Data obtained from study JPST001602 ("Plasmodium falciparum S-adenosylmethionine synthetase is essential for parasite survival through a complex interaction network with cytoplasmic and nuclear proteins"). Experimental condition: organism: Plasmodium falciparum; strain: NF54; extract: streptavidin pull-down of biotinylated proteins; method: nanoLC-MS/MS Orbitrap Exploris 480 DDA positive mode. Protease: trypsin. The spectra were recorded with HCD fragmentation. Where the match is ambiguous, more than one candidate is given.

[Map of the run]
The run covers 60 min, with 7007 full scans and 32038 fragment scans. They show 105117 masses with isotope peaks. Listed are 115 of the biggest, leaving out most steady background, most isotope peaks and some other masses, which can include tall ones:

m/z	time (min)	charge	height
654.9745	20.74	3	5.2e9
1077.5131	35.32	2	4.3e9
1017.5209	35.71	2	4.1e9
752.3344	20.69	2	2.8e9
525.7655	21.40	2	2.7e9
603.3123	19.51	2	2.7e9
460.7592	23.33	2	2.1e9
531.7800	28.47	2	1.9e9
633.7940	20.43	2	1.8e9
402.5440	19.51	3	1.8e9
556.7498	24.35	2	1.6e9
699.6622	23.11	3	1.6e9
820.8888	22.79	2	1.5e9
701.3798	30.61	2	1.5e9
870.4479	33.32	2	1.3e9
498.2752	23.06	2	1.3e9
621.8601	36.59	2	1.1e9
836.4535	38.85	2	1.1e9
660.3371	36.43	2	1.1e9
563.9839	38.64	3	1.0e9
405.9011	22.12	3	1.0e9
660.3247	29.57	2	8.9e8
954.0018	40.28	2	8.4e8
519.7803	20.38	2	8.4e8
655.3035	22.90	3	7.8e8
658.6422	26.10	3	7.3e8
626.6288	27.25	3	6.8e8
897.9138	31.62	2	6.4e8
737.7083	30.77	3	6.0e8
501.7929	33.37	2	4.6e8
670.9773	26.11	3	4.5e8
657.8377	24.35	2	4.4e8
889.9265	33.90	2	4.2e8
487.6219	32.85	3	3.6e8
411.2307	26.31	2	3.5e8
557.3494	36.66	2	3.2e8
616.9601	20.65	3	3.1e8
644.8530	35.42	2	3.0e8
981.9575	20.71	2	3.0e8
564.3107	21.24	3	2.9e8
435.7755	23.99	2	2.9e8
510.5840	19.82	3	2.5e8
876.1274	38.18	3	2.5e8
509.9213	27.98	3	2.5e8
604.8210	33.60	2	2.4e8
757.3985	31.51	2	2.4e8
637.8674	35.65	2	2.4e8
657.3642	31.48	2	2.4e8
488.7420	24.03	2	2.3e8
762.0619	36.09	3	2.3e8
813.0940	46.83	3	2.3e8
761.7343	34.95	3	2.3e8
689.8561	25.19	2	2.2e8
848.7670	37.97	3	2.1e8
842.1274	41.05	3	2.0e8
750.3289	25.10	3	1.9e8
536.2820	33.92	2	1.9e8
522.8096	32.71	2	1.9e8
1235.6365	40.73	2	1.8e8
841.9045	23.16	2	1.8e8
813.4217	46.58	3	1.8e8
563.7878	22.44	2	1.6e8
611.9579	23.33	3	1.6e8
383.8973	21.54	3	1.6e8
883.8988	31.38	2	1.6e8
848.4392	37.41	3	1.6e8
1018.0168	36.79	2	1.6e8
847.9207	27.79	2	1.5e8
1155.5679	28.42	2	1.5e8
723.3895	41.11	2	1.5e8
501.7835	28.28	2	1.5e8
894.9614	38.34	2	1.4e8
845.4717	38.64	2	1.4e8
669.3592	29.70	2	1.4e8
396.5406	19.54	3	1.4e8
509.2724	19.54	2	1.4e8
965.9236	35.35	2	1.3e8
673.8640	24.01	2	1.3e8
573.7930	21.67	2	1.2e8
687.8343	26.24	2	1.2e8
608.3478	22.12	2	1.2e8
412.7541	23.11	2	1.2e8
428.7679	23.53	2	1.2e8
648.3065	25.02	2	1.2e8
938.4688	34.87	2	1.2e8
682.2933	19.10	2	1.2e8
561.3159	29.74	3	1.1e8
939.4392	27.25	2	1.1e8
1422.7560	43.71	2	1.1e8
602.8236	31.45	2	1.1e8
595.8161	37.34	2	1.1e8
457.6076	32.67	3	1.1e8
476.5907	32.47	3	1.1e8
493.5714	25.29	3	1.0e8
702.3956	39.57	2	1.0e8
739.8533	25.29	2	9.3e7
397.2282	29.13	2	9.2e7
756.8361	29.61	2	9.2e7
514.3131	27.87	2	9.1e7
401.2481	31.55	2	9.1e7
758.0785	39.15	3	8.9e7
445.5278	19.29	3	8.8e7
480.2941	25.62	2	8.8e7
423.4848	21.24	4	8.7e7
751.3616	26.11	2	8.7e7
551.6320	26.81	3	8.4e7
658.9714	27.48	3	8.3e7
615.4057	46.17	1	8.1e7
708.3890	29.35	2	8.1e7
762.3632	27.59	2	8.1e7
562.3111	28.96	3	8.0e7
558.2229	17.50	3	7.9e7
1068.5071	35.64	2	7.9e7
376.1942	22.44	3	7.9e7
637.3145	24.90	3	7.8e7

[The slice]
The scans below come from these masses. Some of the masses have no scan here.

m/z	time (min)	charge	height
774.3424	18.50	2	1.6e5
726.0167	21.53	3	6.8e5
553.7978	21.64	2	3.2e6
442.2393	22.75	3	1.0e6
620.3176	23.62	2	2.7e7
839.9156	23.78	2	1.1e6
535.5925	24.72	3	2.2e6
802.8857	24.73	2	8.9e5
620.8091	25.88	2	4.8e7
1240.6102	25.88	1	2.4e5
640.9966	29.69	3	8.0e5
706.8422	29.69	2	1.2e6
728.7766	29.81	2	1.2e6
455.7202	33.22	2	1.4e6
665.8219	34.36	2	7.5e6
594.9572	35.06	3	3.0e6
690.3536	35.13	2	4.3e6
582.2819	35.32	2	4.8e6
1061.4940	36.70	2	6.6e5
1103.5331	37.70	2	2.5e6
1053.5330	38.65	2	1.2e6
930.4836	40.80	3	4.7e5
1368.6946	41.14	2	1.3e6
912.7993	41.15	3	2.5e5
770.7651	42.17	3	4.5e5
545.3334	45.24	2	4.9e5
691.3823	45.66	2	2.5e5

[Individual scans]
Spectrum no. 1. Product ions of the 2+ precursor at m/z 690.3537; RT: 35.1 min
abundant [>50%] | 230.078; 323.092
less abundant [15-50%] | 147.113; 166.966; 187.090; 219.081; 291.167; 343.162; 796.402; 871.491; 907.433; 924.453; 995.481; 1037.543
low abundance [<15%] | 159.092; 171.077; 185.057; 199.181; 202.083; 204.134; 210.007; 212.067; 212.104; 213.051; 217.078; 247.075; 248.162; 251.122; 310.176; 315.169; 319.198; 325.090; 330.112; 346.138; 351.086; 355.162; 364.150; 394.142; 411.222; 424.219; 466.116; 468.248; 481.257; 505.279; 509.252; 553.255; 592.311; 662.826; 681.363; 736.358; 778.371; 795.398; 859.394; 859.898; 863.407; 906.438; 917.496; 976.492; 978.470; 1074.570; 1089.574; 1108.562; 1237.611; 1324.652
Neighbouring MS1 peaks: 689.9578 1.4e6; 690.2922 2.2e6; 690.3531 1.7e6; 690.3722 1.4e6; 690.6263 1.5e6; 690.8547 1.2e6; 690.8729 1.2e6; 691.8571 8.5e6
Annotated peaks: 147.113 -> y1 | 159.092 -> immonium W | 202.083 -> a2 | 212.067 -> b2-H2O | 213.051 -> b2-NH3 | 230.078 -> b2 | 248.162 -> y2 | 315.169 -> a3 | 319.198 -> y3 | 343.162 -> b3 | 505.279 -> y4 | 592.311 -> y5 | 796.402 -> y7 | 907.433 -> y8-NH3 | 924.453 -> y8 | 1037.543 -> y9
Best candidate: DNIIQGFSWATK (0.99)

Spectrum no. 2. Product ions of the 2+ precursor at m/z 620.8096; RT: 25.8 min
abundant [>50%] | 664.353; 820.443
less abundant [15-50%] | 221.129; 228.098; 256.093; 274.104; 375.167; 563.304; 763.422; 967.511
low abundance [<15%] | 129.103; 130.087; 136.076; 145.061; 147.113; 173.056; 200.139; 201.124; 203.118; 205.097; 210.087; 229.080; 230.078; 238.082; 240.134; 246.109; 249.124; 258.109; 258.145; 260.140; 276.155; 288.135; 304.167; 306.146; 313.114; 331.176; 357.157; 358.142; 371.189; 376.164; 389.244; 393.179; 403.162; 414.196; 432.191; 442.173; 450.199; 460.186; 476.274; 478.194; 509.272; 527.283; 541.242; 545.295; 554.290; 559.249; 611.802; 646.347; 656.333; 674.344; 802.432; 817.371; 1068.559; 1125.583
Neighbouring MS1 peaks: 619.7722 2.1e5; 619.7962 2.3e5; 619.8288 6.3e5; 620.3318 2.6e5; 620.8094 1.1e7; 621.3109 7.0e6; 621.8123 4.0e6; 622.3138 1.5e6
Annotated peaks: 129.103 -> y1-H2O | 130.087 -> y1-NH3 | 145.061 -> a2 | 147.113 -> y1 | 173.056 -> b2 | 201.124 -> internal-VT | 205.097 -> internal-FG | 221.129 -> internal-TF-CO | 246.109 -> a3 | 249.124 -> internal-TF | 256.093 -> b3-H2O | 258.145 -> y2-H2O | 274.104 -> b3 | 276.155 -> y2 | 288.135 -> internal-GTF-H2O | 304.167 -> internal-FGV | 306.146 -> internal-GTF | 389.244 -> y3 | 403.162 -> b4-H2O | 450.199 -> a5 | 460.186 -> b5-H2O | 476.274 -> y4 | 478.194 -> b5 | 545.295 -> y5-H2O | 554.290 -> y11-H2O²⁺ | 559.249 -> b6-H2O | 563.304 -> y5 | 611.802 -> p-H2O²⁺ | 646.347 -> y6-H2O | 664.353 -> y6 | 763.422 -> y7 | 802.432 -> y8-H2O | 820.443 -> y8 | 967.511 -> y9 | 1068.559 -> y10 | 1125.583 -> y11
Best candidate: N[Deamidated]GTFGVTSSIEK (0.99)

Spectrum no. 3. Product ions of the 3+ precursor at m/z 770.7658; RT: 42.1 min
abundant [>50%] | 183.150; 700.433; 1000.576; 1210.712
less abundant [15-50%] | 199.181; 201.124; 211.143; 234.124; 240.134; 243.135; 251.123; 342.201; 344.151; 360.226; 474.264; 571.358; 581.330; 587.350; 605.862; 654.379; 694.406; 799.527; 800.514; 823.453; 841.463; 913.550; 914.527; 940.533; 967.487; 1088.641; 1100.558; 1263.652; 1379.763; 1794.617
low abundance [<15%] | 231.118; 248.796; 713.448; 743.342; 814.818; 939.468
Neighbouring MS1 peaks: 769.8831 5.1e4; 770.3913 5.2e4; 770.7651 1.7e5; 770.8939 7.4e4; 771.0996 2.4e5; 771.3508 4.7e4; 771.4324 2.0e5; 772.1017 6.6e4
Annotated peaks: 183.150 -> internal-PI-CO | 201.124 -> internal-IS | 211.143 -> internal-PI | 240.134 -> b2-H2O | 243.135 -> internal-LE | 342.201 -> internal-DIL | 360.226 -> y3 | 474.264 -> y4 | 581.330 -> b5-H2O | 587.350 -> y5 | 605.862 -> y11²⁺ | 694.406 -> b6-H2O | 700.433 -> y6 | 823.453 -> b7-H2O | 841.463 -> b7 | 913.550 -> y8 | 940.533 -> b8 | 1000.576 -> y9 | 1100.558 -> b9 | 1210.712 -> y11
Best candidate: EKDILLEVC[Carbamidomethyl]PISNVLLNNVK (0.90)

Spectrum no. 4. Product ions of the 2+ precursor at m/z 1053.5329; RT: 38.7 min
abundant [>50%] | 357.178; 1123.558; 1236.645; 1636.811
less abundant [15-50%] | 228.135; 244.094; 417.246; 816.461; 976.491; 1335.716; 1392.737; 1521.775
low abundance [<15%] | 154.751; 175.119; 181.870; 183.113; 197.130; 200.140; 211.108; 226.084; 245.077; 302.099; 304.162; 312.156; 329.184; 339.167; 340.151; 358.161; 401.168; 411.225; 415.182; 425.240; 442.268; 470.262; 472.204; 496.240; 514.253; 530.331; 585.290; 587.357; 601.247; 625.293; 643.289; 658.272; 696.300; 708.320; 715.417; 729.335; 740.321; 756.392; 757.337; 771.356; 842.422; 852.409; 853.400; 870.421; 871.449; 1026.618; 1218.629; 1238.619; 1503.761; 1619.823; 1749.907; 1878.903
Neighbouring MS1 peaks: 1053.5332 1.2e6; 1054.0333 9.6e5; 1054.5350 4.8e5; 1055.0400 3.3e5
Annotated peaks: 175.119 -> y1 | 200.140 -> a2 | 211.108 -> b2-NH3 | 226.084 -> internal-NE-H2O | 228.135 -> b2 | 244.094 -> internal-NE | 245.077 -> internal-DE | 302.099 -> internal-DEG | 304.162 -> y2 | 329.184 -> a3 | 339.167 -> b3-H2O | 340.151 -> b3-NH3 | 357.178 -> b3 | 358.161 -> internal-EID | 401.168 -> internal-DEGV | 415.182 -> internal-IDEG | 417.246 -> y3 | 442.268 -> a4 | 470.262 -> b4 | 472.204 -> internal-NEID | 530.331 -> y4 | 585.290 -> b5 | 587.357 -> y5 | 715.417 -> y6 | 771.356 -> b7 | 816.461 -> y7 | 852.409 -> b8-H2O | 853.400 -> b8-NH3 | 870.421 -> b8 | 976.491 -> y8 | 1123.558 -> y9 | 1218.629 -> y10-H2O | 1236.645 -> y10 | 1335.716 -> y11 | 1392.737 -> y12 | 1503.761 -> y13-H2O | 1521.775 -> y13 | 1636.811 -> y14 | 1749.907 -> y15
Best candidate: INEIDEGVLFC[Carbamidomethyl]TQGILER (0.99)

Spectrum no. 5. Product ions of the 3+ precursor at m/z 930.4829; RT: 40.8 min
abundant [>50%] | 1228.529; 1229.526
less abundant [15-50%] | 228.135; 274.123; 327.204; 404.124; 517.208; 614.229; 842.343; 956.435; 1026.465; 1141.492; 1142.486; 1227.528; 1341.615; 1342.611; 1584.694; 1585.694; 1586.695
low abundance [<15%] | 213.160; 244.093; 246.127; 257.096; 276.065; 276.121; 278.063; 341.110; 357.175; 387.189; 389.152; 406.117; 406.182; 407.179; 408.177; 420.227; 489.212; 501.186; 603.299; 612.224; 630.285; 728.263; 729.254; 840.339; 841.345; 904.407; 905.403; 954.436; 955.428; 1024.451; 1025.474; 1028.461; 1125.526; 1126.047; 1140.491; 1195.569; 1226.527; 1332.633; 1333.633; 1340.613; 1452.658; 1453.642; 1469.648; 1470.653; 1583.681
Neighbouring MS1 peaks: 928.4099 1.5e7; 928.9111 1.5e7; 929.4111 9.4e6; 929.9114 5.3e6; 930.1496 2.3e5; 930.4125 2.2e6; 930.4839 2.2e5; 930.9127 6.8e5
Annotated peaks: 228.135 -> b2 | 327.204 -> b3 | 420.227 -> y3 | 1195.569 -> y10 | 1332.633 -> y11 | 1333.633 -> y11 isotope
Best candidate: LNVLVGYVEQVEIHPDADTLYC[Carbamidomethyl]LK selected as M+1 (0.85) / something unlisted (0.15)

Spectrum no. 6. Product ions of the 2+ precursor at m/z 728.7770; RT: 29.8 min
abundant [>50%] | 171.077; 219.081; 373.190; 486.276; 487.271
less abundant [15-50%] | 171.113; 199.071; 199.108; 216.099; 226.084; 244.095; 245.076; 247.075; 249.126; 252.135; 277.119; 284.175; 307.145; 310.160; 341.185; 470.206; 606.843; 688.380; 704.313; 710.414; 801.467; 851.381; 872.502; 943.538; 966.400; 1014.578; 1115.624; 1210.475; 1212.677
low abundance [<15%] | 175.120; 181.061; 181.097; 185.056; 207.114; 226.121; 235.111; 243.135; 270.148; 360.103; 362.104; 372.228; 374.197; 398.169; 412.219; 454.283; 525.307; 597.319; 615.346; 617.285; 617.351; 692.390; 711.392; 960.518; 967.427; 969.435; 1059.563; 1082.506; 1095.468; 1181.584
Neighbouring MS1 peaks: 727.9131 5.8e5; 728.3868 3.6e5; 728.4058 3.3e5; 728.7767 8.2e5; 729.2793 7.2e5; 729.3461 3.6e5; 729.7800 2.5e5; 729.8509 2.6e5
Annotated peaks: 219.081 -> a2 | 247.075 -> b2 | 307.145 -> y2 | 362.104 -> b3 | 470.206 -> y3 | 617.285 -> y4 | 704.313 -> y5 | 851.381 -> y6 | 966.400 -> y7 | 1210.475 -> y9
Best candidate: DMDEDFSFYC[Carbamidomethyl]K (0.99)

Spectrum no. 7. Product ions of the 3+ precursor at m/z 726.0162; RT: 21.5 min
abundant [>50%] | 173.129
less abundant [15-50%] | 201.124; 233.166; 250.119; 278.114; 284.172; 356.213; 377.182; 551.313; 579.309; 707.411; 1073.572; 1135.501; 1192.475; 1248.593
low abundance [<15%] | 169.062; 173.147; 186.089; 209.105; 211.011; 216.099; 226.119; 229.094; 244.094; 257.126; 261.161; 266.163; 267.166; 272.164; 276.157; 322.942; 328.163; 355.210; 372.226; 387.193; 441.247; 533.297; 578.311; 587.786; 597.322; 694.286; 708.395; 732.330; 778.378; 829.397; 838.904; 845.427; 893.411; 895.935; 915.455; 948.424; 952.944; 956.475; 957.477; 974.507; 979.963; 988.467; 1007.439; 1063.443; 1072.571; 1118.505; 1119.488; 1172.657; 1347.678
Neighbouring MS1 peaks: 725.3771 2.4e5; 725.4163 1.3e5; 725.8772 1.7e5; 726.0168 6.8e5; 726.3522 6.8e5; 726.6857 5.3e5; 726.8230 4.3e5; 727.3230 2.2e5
Annotated peaks: 173.129 -> a2 | 201.124 -> b2 | 272.164 -> b3 | 276.157 -> y2 | 328.163 -> internal-NNV | 387.193 -> y3-H2O | 441.247 -> internal-NNVI | 533.297 -> y4 | 778.378 -> y6 | 829.397 -> b8 | 838.904 -> y14²⁺ | 893.411 -> y7 | 895.935 -> y15²⁺ | 952.944 -> y16²⁺ | 979.963 -> y17-NH3²⁺ | 988.467 -> y17²⁺ | 1007.439 -> y8 | 1118.505 -> y9-NH3 | 1135.501 -> y9 | 1248.593 -> y10 | 1347.678 -> y11
Best candidate: SLANNTNNVIQNDMNKEEK (0.99)

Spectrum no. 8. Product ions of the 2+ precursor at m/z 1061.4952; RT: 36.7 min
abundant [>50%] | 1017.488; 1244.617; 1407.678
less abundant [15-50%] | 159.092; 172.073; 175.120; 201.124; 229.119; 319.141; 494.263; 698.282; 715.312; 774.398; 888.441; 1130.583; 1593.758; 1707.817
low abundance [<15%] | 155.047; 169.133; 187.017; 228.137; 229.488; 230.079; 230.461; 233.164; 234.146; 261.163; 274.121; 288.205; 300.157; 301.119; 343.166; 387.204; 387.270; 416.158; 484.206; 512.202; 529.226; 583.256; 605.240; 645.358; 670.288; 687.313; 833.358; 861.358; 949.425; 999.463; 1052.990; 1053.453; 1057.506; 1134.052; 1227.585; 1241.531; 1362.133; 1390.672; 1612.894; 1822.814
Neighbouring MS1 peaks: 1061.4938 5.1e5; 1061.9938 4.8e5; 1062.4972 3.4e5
Annotated peaks: 159.092 -> immonium W | 175.120 -> y1 | 201.124 -> a2 | 228.137 -> internal-NI | 229.119 -> b2 | 230.079 -> internal-DN | 288.205 -> y2 | 300.157 -> b3 | 387.270 -> y3 | 416.158 -> internal-DNW | 512.202 -> b5-NH3 | 529.226 -> b5 | 645.358 -> y5 | 687.313 -> a6 | 698.282 -> b6-NH3 | 715.312 -> b6 | 774.398 -> y6 | 861.358 -> b7-NH3 | 888.441 -> y7 | 999.463 -> y8-H2O | 1017.488 -> y8 | 1052.990 -> p-NH3²⁺ | 1130.583 -> y9 | 1227.585 -> y10-NH3 | 1244.617 -> y10 | 1390.672 -> y11-NH3 | 1407.678 -> y11 | 1593.758 -> y12 | 1707.817 -> y13 | 1822.814 -> y14
Best candidate: DLADNWYNIENEEEVLR (0.99)

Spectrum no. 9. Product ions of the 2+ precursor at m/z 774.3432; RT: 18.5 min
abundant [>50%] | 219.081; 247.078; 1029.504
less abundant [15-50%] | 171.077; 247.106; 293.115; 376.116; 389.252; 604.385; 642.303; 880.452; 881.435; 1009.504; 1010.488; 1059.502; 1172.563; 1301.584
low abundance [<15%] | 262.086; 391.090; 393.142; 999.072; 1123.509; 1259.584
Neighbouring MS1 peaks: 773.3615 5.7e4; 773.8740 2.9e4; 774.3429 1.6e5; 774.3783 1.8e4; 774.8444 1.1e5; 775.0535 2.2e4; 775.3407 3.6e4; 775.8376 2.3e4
Annotated peaks: 219.081 -> a2 | 247.078 -> b2 | 293.115 -> internal-EY | 376.116 -> b3 | 389.252 -> y3 | 393.142 -> internal-YND | 642.303 -> y10-H2O²⁺ | 880.452 -> y7 | 1009.504 -> y8 | 1172.563 -> y9 | 1301.584 -> y10
Best candidate: DMEYEYNDVNKK (0.90)

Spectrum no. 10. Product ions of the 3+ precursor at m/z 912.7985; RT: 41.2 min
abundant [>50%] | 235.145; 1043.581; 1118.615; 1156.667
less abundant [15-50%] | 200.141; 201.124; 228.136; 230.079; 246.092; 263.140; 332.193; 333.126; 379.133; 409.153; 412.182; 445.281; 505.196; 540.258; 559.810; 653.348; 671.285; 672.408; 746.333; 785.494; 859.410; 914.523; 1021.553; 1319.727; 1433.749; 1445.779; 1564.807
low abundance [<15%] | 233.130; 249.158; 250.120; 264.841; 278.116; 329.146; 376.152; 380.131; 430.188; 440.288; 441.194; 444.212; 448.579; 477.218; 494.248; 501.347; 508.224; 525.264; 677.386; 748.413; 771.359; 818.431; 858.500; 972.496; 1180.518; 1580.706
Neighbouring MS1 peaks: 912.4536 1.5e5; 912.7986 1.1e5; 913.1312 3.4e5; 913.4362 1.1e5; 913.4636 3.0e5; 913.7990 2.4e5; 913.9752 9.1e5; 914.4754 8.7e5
Annotated peaks: 230.079 -> b2 | 329.146 -> b3 | 376.152 -> internal-PYD | 412.182 -> b4-H2O | 430.188 -> b4 | 501.347 -> y4 | 505.196 -> internal-PYDE | 525.264 -> b5-H2O | 559.810 -> y9²⁺ | 746.333 -> internal-PYDEIQ | 771.359 -> b7 | 858.500 -> y7 | 1021.553 -> y8 | 1118.615 -> y9
Best candidate: DNVTLNNNQYELSLPYDEIQLIK (0.90)

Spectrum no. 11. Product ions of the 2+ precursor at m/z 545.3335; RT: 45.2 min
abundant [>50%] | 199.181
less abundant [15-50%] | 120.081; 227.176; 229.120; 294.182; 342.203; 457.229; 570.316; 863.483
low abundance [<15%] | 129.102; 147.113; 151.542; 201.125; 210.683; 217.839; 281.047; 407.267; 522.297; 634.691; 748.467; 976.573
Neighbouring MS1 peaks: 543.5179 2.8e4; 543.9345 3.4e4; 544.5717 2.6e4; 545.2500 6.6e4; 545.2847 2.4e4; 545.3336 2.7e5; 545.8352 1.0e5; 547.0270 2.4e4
Annotated peaks: 120.081 -> immonium F | 129.102 -> y1-H2O | 147.113 -> y1 | 199.181 -> a2 | 201.125 -> internal-ID-CO | 227.176 -> b2 | 229.120 -> internal-ID | 294.182 -> y2 | 342.203 -> b3 | 407.267 -> y3 | 457.229 -> internal-DIID | 522.297 -> y4 | 748.467 -> y6 | 863.483 -> y7 | 976.573 -> y8
Best candidate: IIDIIDIFK (0.99)

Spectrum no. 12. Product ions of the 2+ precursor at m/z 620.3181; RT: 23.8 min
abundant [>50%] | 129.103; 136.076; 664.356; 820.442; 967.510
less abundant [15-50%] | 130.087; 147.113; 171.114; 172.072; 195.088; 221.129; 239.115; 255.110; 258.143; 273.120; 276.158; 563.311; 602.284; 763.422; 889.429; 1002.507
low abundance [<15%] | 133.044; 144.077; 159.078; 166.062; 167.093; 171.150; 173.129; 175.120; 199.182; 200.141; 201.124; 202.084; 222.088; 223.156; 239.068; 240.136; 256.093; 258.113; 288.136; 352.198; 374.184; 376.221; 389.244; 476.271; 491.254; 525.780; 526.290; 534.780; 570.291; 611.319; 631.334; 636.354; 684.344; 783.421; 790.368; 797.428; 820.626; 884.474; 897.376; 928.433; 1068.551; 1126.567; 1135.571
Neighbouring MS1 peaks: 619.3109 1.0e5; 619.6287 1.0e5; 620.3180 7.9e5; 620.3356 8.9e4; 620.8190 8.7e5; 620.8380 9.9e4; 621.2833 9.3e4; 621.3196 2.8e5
Compared with scan 2, the neutral mass is about 0.98 Da lighter. Shared peaks include scan 2's y3, y4, y5, y6, y7, y8, y9 and y10. Moved by the same mass: that scan's b2 to 172.072, b3 to 273.120.
Annotated peaks: 129.103 -> y1-H2O | 130.087 -> y1-NH3 | 144.077 -> a2 | 147.113 -> y1 | 159.078 -> internal-GT | 172.072 -> b2 | 173.129 -> internal-VT-CO | 201.124 -> internal-VT | 255.110 -> b3-H2O | 256.093 -> b3-NH3 | 258.143 -> y2-H2O | 273.120 -> b3 | 276.158 -> y2 | 389.244 -> y3 | 476.271 -> y4 | 525.780 -> y10-H2O²⁺ | 534.780 -> y10²⁺ | 563.311 -> y5 | 611.319 -> p-H2O²⁺ | 664.356 -> y6 | 763.422 -> y7 | 820.442 -> y8 | 967.510 -> y9 | 1068.551 -> y10
Best candidate: NGTFGVTSSIEK (0.99)

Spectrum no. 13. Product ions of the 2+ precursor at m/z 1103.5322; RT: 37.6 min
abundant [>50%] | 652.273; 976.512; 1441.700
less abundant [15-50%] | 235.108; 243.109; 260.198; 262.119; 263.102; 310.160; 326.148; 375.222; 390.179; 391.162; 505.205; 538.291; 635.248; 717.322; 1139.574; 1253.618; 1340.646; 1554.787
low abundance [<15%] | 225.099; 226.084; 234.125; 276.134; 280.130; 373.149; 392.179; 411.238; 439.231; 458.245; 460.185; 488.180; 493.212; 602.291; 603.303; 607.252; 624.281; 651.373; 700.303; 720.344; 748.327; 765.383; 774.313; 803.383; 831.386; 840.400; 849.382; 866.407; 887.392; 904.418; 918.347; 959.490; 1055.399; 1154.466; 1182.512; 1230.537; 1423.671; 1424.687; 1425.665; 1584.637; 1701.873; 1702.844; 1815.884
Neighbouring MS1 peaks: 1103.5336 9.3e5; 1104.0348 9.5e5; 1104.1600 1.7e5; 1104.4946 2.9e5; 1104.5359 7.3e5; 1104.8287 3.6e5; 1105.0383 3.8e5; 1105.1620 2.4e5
Annotated peaks: 234.125 -> internal-NF-CO | 235.108 -> a2 | 243.109 -> internal-QN | 260.198 -> y2 | 262.119 -> internal-NF | 263.102 -> b2 | 276.134 -> internal-FQ | 326.148 -> internal-PNN | 373.149 -> b3-H2O | 375.222 -> y3 | 390.179 -> internal-FQN | 391.162 -> b3 | 439.231 -> internal-PNNI | 488.180 -> b4-NH3 | 505.205 -> b4 | 538.291 -> y4 | 602.291 -> internal-PNNIY | 624.281 -> a5 | 635.248 -> b5-NH3 | 651.373 -> y5 | 652.273 -> b5 | 717.322 -> internal-PNNIYD | 748.327 -> b6-NH3 | 849.382 -> b7-NH3 | 866.407 -> b7 | 959.490 -> y8-NH3 | 976.512 -> y8 | 1139.574 -> y9 | 1230.537 -> b10 | 1253.618 -> y10 | 1340.646 -> y11 | 1423.671 -> y12-H2O | 1424.687 -> y12-NH3 | 1441.700 -> y12 | 1554.787 -> y13 | 1815.884 -> y15
Best candidate: DFQNFITSNYPNNIYDLK (0.99)

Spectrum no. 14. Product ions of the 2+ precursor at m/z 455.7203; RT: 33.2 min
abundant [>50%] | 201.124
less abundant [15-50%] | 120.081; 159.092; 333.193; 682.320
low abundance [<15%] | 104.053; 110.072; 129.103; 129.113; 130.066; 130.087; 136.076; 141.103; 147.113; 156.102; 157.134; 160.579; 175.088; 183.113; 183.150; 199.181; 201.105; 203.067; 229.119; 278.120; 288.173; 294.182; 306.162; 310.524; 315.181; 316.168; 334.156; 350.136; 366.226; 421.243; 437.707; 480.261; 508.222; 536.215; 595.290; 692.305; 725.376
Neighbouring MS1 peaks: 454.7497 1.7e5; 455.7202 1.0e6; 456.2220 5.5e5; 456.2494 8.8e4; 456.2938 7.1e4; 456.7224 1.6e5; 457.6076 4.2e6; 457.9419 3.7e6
Annotated peaks: 120.081 -> immonium F | 129.103 -> y1-H2O | 130.087 -> y1-NH3 | 147.113 -> y1 | 159.092 -> immonium W | 201.124 -> a2 | 203.067 -> internal-SD | 229.119 -> b2 | 306.162 -> internal-FW-CO | 315.181 -> y2-H2O | 316.168 -> y2-NH3 | 333.193 -> y2 | 334.156 -> internal-FW | 350.136 -> internal-SDF | 480.261 -> y3 | 536.215 -> internal-SDFW | 595.290 -> y4 | 682.320 -> y5
Best candidate: DLSDFWK (0.99)

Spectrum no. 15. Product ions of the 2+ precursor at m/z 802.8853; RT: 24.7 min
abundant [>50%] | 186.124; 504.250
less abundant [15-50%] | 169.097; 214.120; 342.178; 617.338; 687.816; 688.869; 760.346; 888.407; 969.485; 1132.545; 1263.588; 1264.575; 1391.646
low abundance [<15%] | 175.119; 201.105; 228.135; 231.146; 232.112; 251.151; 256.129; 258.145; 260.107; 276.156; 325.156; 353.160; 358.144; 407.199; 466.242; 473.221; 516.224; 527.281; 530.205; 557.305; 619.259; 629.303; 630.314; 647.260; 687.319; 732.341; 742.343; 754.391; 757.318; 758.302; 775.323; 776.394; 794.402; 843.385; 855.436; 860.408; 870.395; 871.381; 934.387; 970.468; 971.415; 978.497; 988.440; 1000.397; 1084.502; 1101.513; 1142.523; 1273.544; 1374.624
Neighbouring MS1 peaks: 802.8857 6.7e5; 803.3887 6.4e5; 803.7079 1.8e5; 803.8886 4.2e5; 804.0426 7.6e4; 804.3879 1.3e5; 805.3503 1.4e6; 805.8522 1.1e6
Annotated peaks: 186.124 -> a2 | 214.120 -> b2 | 228.135 -> internal-VQ | 232.112 -> internal-QM-CO | 251.151 -> internal-HL | 258.145 -> y2-H2O | 260.107 -> internal-QM | 276.156 -> y2 | 325.156 -> b3-NH3 | 342.178 -> b3 | 353.160 -> internal-NTH | 358.144 -> internal-PME | 407.199 -> y3 | 466.242 -> internal-NTHL | 473.221 -> b4 | 504.250 -> y4 | 516.224 -> internal-YNTH | 617.338 -> y5 | 619.259 -> b5-NH3 | 687.319 -> y11-H2O²⁺ | 687.816 -> y11-NH3²⁺ | 754.391 -> y6 | 855.436 -> y7 | 969.485 -> y8 | 971.415 -> b8-NH3 | 988.440 -> b8 | 1084.502 -> b9-NH3 | 1101.513 -> b9 | 1132.545 -> y9 | 1263.588 -> y10 | 1374.624 -> y11-NH3 | 1391.646 -> y11
Best candidate: NVQMYNTHLPMEK (0.99)

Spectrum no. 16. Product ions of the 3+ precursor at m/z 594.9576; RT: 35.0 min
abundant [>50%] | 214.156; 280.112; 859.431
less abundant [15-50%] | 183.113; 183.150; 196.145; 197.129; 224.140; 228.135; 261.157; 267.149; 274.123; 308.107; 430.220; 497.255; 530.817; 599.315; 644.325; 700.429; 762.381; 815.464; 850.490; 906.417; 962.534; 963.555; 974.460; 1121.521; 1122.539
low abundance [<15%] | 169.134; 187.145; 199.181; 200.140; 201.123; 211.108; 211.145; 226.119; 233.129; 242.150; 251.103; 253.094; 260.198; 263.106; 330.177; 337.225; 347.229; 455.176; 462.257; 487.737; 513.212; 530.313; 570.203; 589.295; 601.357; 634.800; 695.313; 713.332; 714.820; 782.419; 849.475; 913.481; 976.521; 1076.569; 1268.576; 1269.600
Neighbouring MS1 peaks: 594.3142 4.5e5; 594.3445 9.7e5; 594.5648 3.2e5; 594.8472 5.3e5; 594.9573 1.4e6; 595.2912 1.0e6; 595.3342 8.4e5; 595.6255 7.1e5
Annotated peaks: 214.156 -> a2 | 224.140 -> b2-H2O | 242.150 -> b2 | 260.198 -> y2 | 337.225 -> b3-H2O | 347.229 -> y3 | 430.220 -> y7²⁺ | 455.176 -> internal-C[Carbamidomethyl]FF | 462.257 -> y4 | 487.737 -> y8²⁺ | 497.255 -> b4-H2O | 513.212 -> internal-DPYH | 570.203 -> internal-C[Carbamidomethyl]FFD | 599.315 -> y5 | 634.800 -> y10²⁺ | 644.325 -> b5-H2O | 714.820 -> y11²⁺ | 762.381 -> y6 | 859.431 -> y7 | 906.417 -> b7-H2O | 974.460 -> y8 | 1121.521 -> y9
Best candidate: QIIC[Carbamidomethyl]FFDPYHDSIK (0.99)

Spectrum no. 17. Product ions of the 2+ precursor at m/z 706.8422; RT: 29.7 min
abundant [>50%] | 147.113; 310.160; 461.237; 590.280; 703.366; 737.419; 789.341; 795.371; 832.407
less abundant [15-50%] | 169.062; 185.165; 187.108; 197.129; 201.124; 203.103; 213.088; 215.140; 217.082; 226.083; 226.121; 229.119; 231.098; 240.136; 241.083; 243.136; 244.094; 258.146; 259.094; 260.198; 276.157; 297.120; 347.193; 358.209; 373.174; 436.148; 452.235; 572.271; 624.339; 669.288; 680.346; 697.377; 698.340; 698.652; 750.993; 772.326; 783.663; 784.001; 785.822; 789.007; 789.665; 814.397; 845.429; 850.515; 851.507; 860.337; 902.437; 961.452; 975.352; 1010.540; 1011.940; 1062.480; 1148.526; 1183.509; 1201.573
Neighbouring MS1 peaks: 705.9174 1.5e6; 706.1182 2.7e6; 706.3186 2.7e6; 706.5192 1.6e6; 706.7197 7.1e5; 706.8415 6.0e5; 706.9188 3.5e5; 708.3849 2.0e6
Annotated peaks: 147.113 -> y1 | 169.062 -> b2-H2O | 260.198 -> y2 | 624.339 -> y5 | 698.340 -> p-NH3²⁺ | 737.419 -> y6 | 789.341 -> b7 | 850.515 -> y7 | 1010.540 -> y8
Best candidate: EGDTC[Carbamidomethyl]IINSYLK (0.99)

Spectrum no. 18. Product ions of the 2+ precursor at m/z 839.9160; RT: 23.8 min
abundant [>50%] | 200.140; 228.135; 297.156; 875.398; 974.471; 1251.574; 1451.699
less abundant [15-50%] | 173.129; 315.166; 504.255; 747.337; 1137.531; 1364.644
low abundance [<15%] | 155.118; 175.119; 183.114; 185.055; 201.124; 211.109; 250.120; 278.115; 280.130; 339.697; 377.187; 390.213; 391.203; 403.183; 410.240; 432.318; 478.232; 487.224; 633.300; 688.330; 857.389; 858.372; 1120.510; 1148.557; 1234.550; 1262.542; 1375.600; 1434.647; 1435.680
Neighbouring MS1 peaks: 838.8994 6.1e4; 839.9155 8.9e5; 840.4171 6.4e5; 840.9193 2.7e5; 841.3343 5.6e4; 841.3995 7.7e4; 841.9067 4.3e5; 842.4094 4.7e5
Annotated peaks: 173.129 -> internal-IS-CO | 175.119 -> y1 | 183.114 -> internal-IS-H2O | 200.140 -> a2 | 201.124 -> internal-IS | 211.109 -> b2-NH3 | 228.135 -> b2 | 250.120 -> internal-NY-CO | 278.115 -> internal-NY | 297.156 -> b3-H2O | 315.166 -> b3 | 390.213 -> y3 | 410.240 -> b4-H2O | 478.232 -> internal-SINY | 487.224 -> y4-NH3 | 504.255 -> y4 | 633.300 -> y5 | 688.330 -> b6-NH3 | 747.337 -> y6 | 857.389 -> y7-H2O | 858.372 -> y7-NH3 | 875.398 -> y7 | 974.471 -> y8 | 1120.510 -> y9-NH3 | 1137.531 -> y9 | 1234.550 -> y10-NH3 | 1251.574 -> y10 | 1364.644 -> y11 | 1434.647 -> y12-NH3 | 1451.699 -> y12
Best candidate: NISINYVQNENTNR (0.99)

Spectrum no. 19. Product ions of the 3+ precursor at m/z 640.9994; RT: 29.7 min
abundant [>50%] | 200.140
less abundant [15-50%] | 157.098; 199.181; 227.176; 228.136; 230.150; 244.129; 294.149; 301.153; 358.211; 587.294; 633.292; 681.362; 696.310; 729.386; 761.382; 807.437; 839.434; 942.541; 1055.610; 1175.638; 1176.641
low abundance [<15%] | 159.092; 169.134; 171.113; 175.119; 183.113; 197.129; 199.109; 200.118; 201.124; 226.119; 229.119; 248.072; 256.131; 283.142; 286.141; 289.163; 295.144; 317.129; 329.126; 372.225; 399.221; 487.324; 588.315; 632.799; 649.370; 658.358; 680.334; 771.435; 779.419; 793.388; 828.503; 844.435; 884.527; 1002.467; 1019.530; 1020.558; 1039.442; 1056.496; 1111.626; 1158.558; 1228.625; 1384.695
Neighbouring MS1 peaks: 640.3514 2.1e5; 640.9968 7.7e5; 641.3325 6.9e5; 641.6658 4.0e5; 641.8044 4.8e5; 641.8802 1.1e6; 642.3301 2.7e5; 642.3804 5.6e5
Annotated peaks: 226.119 -> b3-H2O | 230.150 -> y2-CH4SO | 244.129 -> b3 | 283.142 -> b4-H2O | 294.149 -> y2 | 301.153 -> b4 | 588.315 -> y10²⁺ | 649.370 -> y12-CH4SO²⁺ | 681.362 -> y12²⁺ | 729.386 -> y13-CH4SO²⁺ | 761.382 -> y13²⁺ | 839.434 -> y15²⁺ | 1019.530 -> y8 | 1111.626 -> y10-CH4SO | 1175.638 -> y10 | 1176.641 -> y10 isotope
Best candidate: SGVGVC[Carbamidomethyl]SVGVMRPDLIM[Oxidation]K (0.90)

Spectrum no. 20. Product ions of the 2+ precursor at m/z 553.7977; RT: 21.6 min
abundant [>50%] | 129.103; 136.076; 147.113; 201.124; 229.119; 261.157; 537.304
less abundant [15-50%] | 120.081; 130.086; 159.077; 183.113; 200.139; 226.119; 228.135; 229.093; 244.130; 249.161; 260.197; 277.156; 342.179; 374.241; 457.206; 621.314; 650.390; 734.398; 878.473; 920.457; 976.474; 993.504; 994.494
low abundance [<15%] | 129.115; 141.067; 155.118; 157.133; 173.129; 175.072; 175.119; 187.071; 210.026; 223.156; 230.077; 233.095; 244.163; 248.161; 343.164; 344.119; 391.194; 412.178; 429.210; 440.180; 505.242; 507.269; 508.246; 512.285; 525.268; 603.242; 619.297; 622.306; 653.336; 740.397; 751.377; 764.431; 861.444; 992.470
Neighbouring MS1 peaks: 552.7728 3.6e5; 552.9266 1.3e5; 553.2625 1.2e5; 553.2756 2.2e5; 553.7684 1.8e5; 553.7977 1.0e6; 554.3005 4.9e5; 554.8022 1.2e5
Annotated peaks: 129.103 -> y1-H2O | 130.086 -> y1-NH3 | 136.076 -> immonium Y | 147.113 -> y1 | 200.139 -> internal-NI-CO | 201.124 -> a2 | 228.135 -> internal-NI | 229.093 -> internal-NN | 229.119 -> b2 | 230.077 -> internal-DN | 244.130 -> y2-NH3 | 249.161 -> internal-IY-CO | 261.157 -> y2 | 277.156 -> internal-IY | 342.179 -> internal-NNI | 343.164 -> b3 | 344.119 -> internal-DNN | 374.241 -> y3 | 429.210 -> a4 | 440.180 -> b4-NH3 | 457.206 -> b4 | 505.242 -> internal-NNIY | 537.304 -> y4 | 650.390 -> y5 | 764.431 -> y6 | 861.444 -> y7-NH3 | 878.473 -> y7 | 976.474 -> y8-NH3 | 993.504 -> y8
Best candidate: LDNNIYINK (0.99)

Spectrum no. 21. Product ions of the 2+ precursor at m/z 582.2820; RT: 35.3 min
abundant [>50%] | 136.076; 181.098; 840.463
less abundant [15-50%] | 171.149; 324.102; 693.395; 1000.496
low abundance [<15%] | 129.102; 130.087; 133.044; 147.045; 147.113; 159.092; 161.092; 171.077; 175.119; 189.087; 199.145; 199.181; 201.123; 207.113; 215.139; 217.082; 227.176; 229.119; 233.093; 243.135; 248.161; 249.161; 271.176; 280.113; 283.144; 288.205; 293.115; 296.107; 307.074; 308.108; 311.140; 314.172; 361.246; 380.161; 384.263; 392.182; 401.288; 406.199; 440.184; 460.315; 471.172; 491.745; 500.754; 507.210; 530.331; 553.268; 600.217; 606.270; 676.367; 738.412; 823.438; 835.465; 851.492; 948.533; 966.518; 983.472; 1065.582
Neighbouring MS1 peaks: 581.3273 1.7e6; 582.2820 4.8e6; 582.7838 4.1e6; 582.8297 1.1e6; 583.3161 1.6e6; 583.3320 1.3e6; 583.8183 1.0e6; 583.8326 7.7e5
Annotated peaks: 133.044 -> immonium C(cam) | 136.076 -> immonium Y | 175.119 -> y1 | 199.181 -> internal-LL-CO | 215.139 -> internal-EL-CO | 227.176 -> internal-LL | 243.135 -> internal-EL | 271.176 -> y2-NH3 | 280.113 -> internal-C[Carbamidomethyl]F-CO | 283.144 -> internal-FY-CO | 288.205 -> y2 | 293.115 -> internal-YE | 296.107 -> a2 | 308.108 -> internal-C[Carbamidomethyl]F | 311.140 -> internal-FY | 324.102 -> b2 | 384.263 -> y3-NH3 | 401.288 -> y3 | 406.199 -> internal-YEL | 440.184 -> internal-FYE | 471.172 -> b3 | 491.745 -> y7-H2O²⁺ | 500.754 -> y7²⁺ | 530.331 -> y4 | 553.268 -> internal-FYEL | 600.217 -> internal-C[Carbamidomethyl]FYE | 676.367 -> y5-NH3 | 693.395 -> y5 | 823.438 -> y6-NH3 | 840.463 -> y6 | 983.472 -> y7-NH3 | 1000.496 -> y7
Best candidate: YC[Carbamidomethyl]FYELLR (0.99)

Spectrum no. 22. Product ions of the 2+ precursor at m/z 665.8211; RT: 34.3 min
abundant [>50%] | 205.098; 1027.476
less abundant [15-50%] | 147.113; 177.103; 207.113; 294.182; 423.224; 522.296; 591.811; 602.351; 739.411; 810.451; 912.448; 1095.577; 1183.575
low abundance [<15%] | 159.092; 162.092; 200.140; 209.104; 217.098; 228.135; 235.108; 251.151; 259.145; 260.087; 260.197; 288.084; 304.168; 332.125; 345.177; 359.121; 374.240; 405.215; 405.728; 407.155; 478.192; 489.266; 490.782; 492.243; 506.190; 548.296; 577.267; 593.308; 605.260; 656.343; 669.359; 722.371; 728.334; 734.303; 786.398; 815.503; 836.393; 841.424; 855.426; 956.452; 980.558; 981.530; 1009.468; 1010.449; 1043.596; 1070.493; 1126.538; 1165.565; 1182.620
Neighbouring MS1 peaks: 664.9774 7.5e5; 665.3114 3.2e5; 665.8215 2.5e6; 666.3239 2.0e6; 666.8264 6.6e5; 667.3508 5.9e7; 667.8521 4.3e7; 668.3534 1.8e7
Annotated peaks: none
Best candidate: unknown

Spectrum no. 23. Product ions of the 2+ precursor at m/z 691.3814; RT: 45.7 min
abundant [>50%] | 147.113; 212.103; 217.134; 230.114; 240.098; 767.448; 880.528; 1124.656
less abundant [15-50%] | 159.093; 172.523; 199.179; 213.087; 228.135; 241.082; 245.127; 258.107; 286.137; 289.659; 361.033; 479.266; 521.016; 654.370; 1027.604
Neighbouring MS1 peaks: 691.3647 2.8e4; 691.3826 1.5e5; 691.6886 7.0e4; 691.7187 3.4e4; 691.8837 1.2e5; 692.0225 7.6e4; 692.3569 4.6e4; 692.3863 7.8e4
Annotated peaks: 147.113 -> y1 | 217.134 -> internal-PF-CO | 228.135 -> internal-LN | 230.114 -> a2 | 240.098 -> b2-H2O | 241.082 -> b2-NH3 | 245.127 -> internal-PF | 258.107 -> b2 | 654.370 -> y5 | 767.448 -> y6 | 880.528 -> y7 | 1027.604 -> y8 | 1124.656 -> y9
Best candidate: QEPFILNFFVK (0.99)

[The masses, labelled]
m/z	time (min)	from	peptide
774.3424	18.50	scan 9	DMEYEYNDVNKK
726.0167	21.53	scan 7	SLANNTNNVIQNDMNKEEK
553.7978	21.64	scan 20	LDNNIYINK
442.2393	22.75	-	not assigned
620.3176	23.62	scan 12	NGTFGVTSSIEK
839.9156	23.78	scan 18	NISINYVQNENTNR
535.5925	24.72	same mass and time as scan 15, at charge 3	NVQMYNTHLPMEK
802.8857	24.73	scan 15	NVQMYNTHLPMEK
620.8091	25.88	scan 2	N[Deamidated]GTFGVTSSIEK
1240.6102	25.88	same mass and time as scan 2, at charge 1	N[Deamidated]GTFGVTSSIEK
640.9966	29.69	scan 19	SGVGVC[Carbamidomethyl]SVGVMRPDLIM[Oxidation]K
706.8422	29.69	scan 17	EGDTC[Carbamidomethyl]IINSYLK
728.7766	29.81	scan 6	DMDEDFSFYC[Carbamidomethyl]K
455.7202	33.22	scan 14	DLSDFWK
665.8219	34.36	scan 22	not assigned
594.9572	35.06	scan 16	QIIC[Carbamidomethyl]FFDPYHDSIK
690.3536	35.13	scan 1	DNIIQGFSWATK
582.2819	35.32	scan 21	YC[Carbamidomethyl]FYELLR
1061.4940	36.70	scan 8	DLADNWYNIENEEEVLR
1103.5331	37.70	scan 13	DFQNFITSNYPNNIYDLK
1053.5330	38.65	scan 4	INEIDEGVLFC[Carbamidomethyl]TQGILER
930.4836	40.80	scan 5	LNVLVGYVEQVEIHPDADTLYC[Carbamidomethyl]LK selected as M+1
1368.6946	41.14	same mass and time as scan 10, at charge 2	DNVTLNNNQYELSLPYDEIQLIK
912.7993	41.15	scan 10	DNVTLNNNQYELSLPYDEIQLIK
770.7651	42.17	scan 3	EKDILLEVC[Carbamidomethyl]PISNVLLNNVK
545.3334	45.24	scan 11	IIDIIDIFK
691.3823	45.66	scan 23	QEPFILNFFVK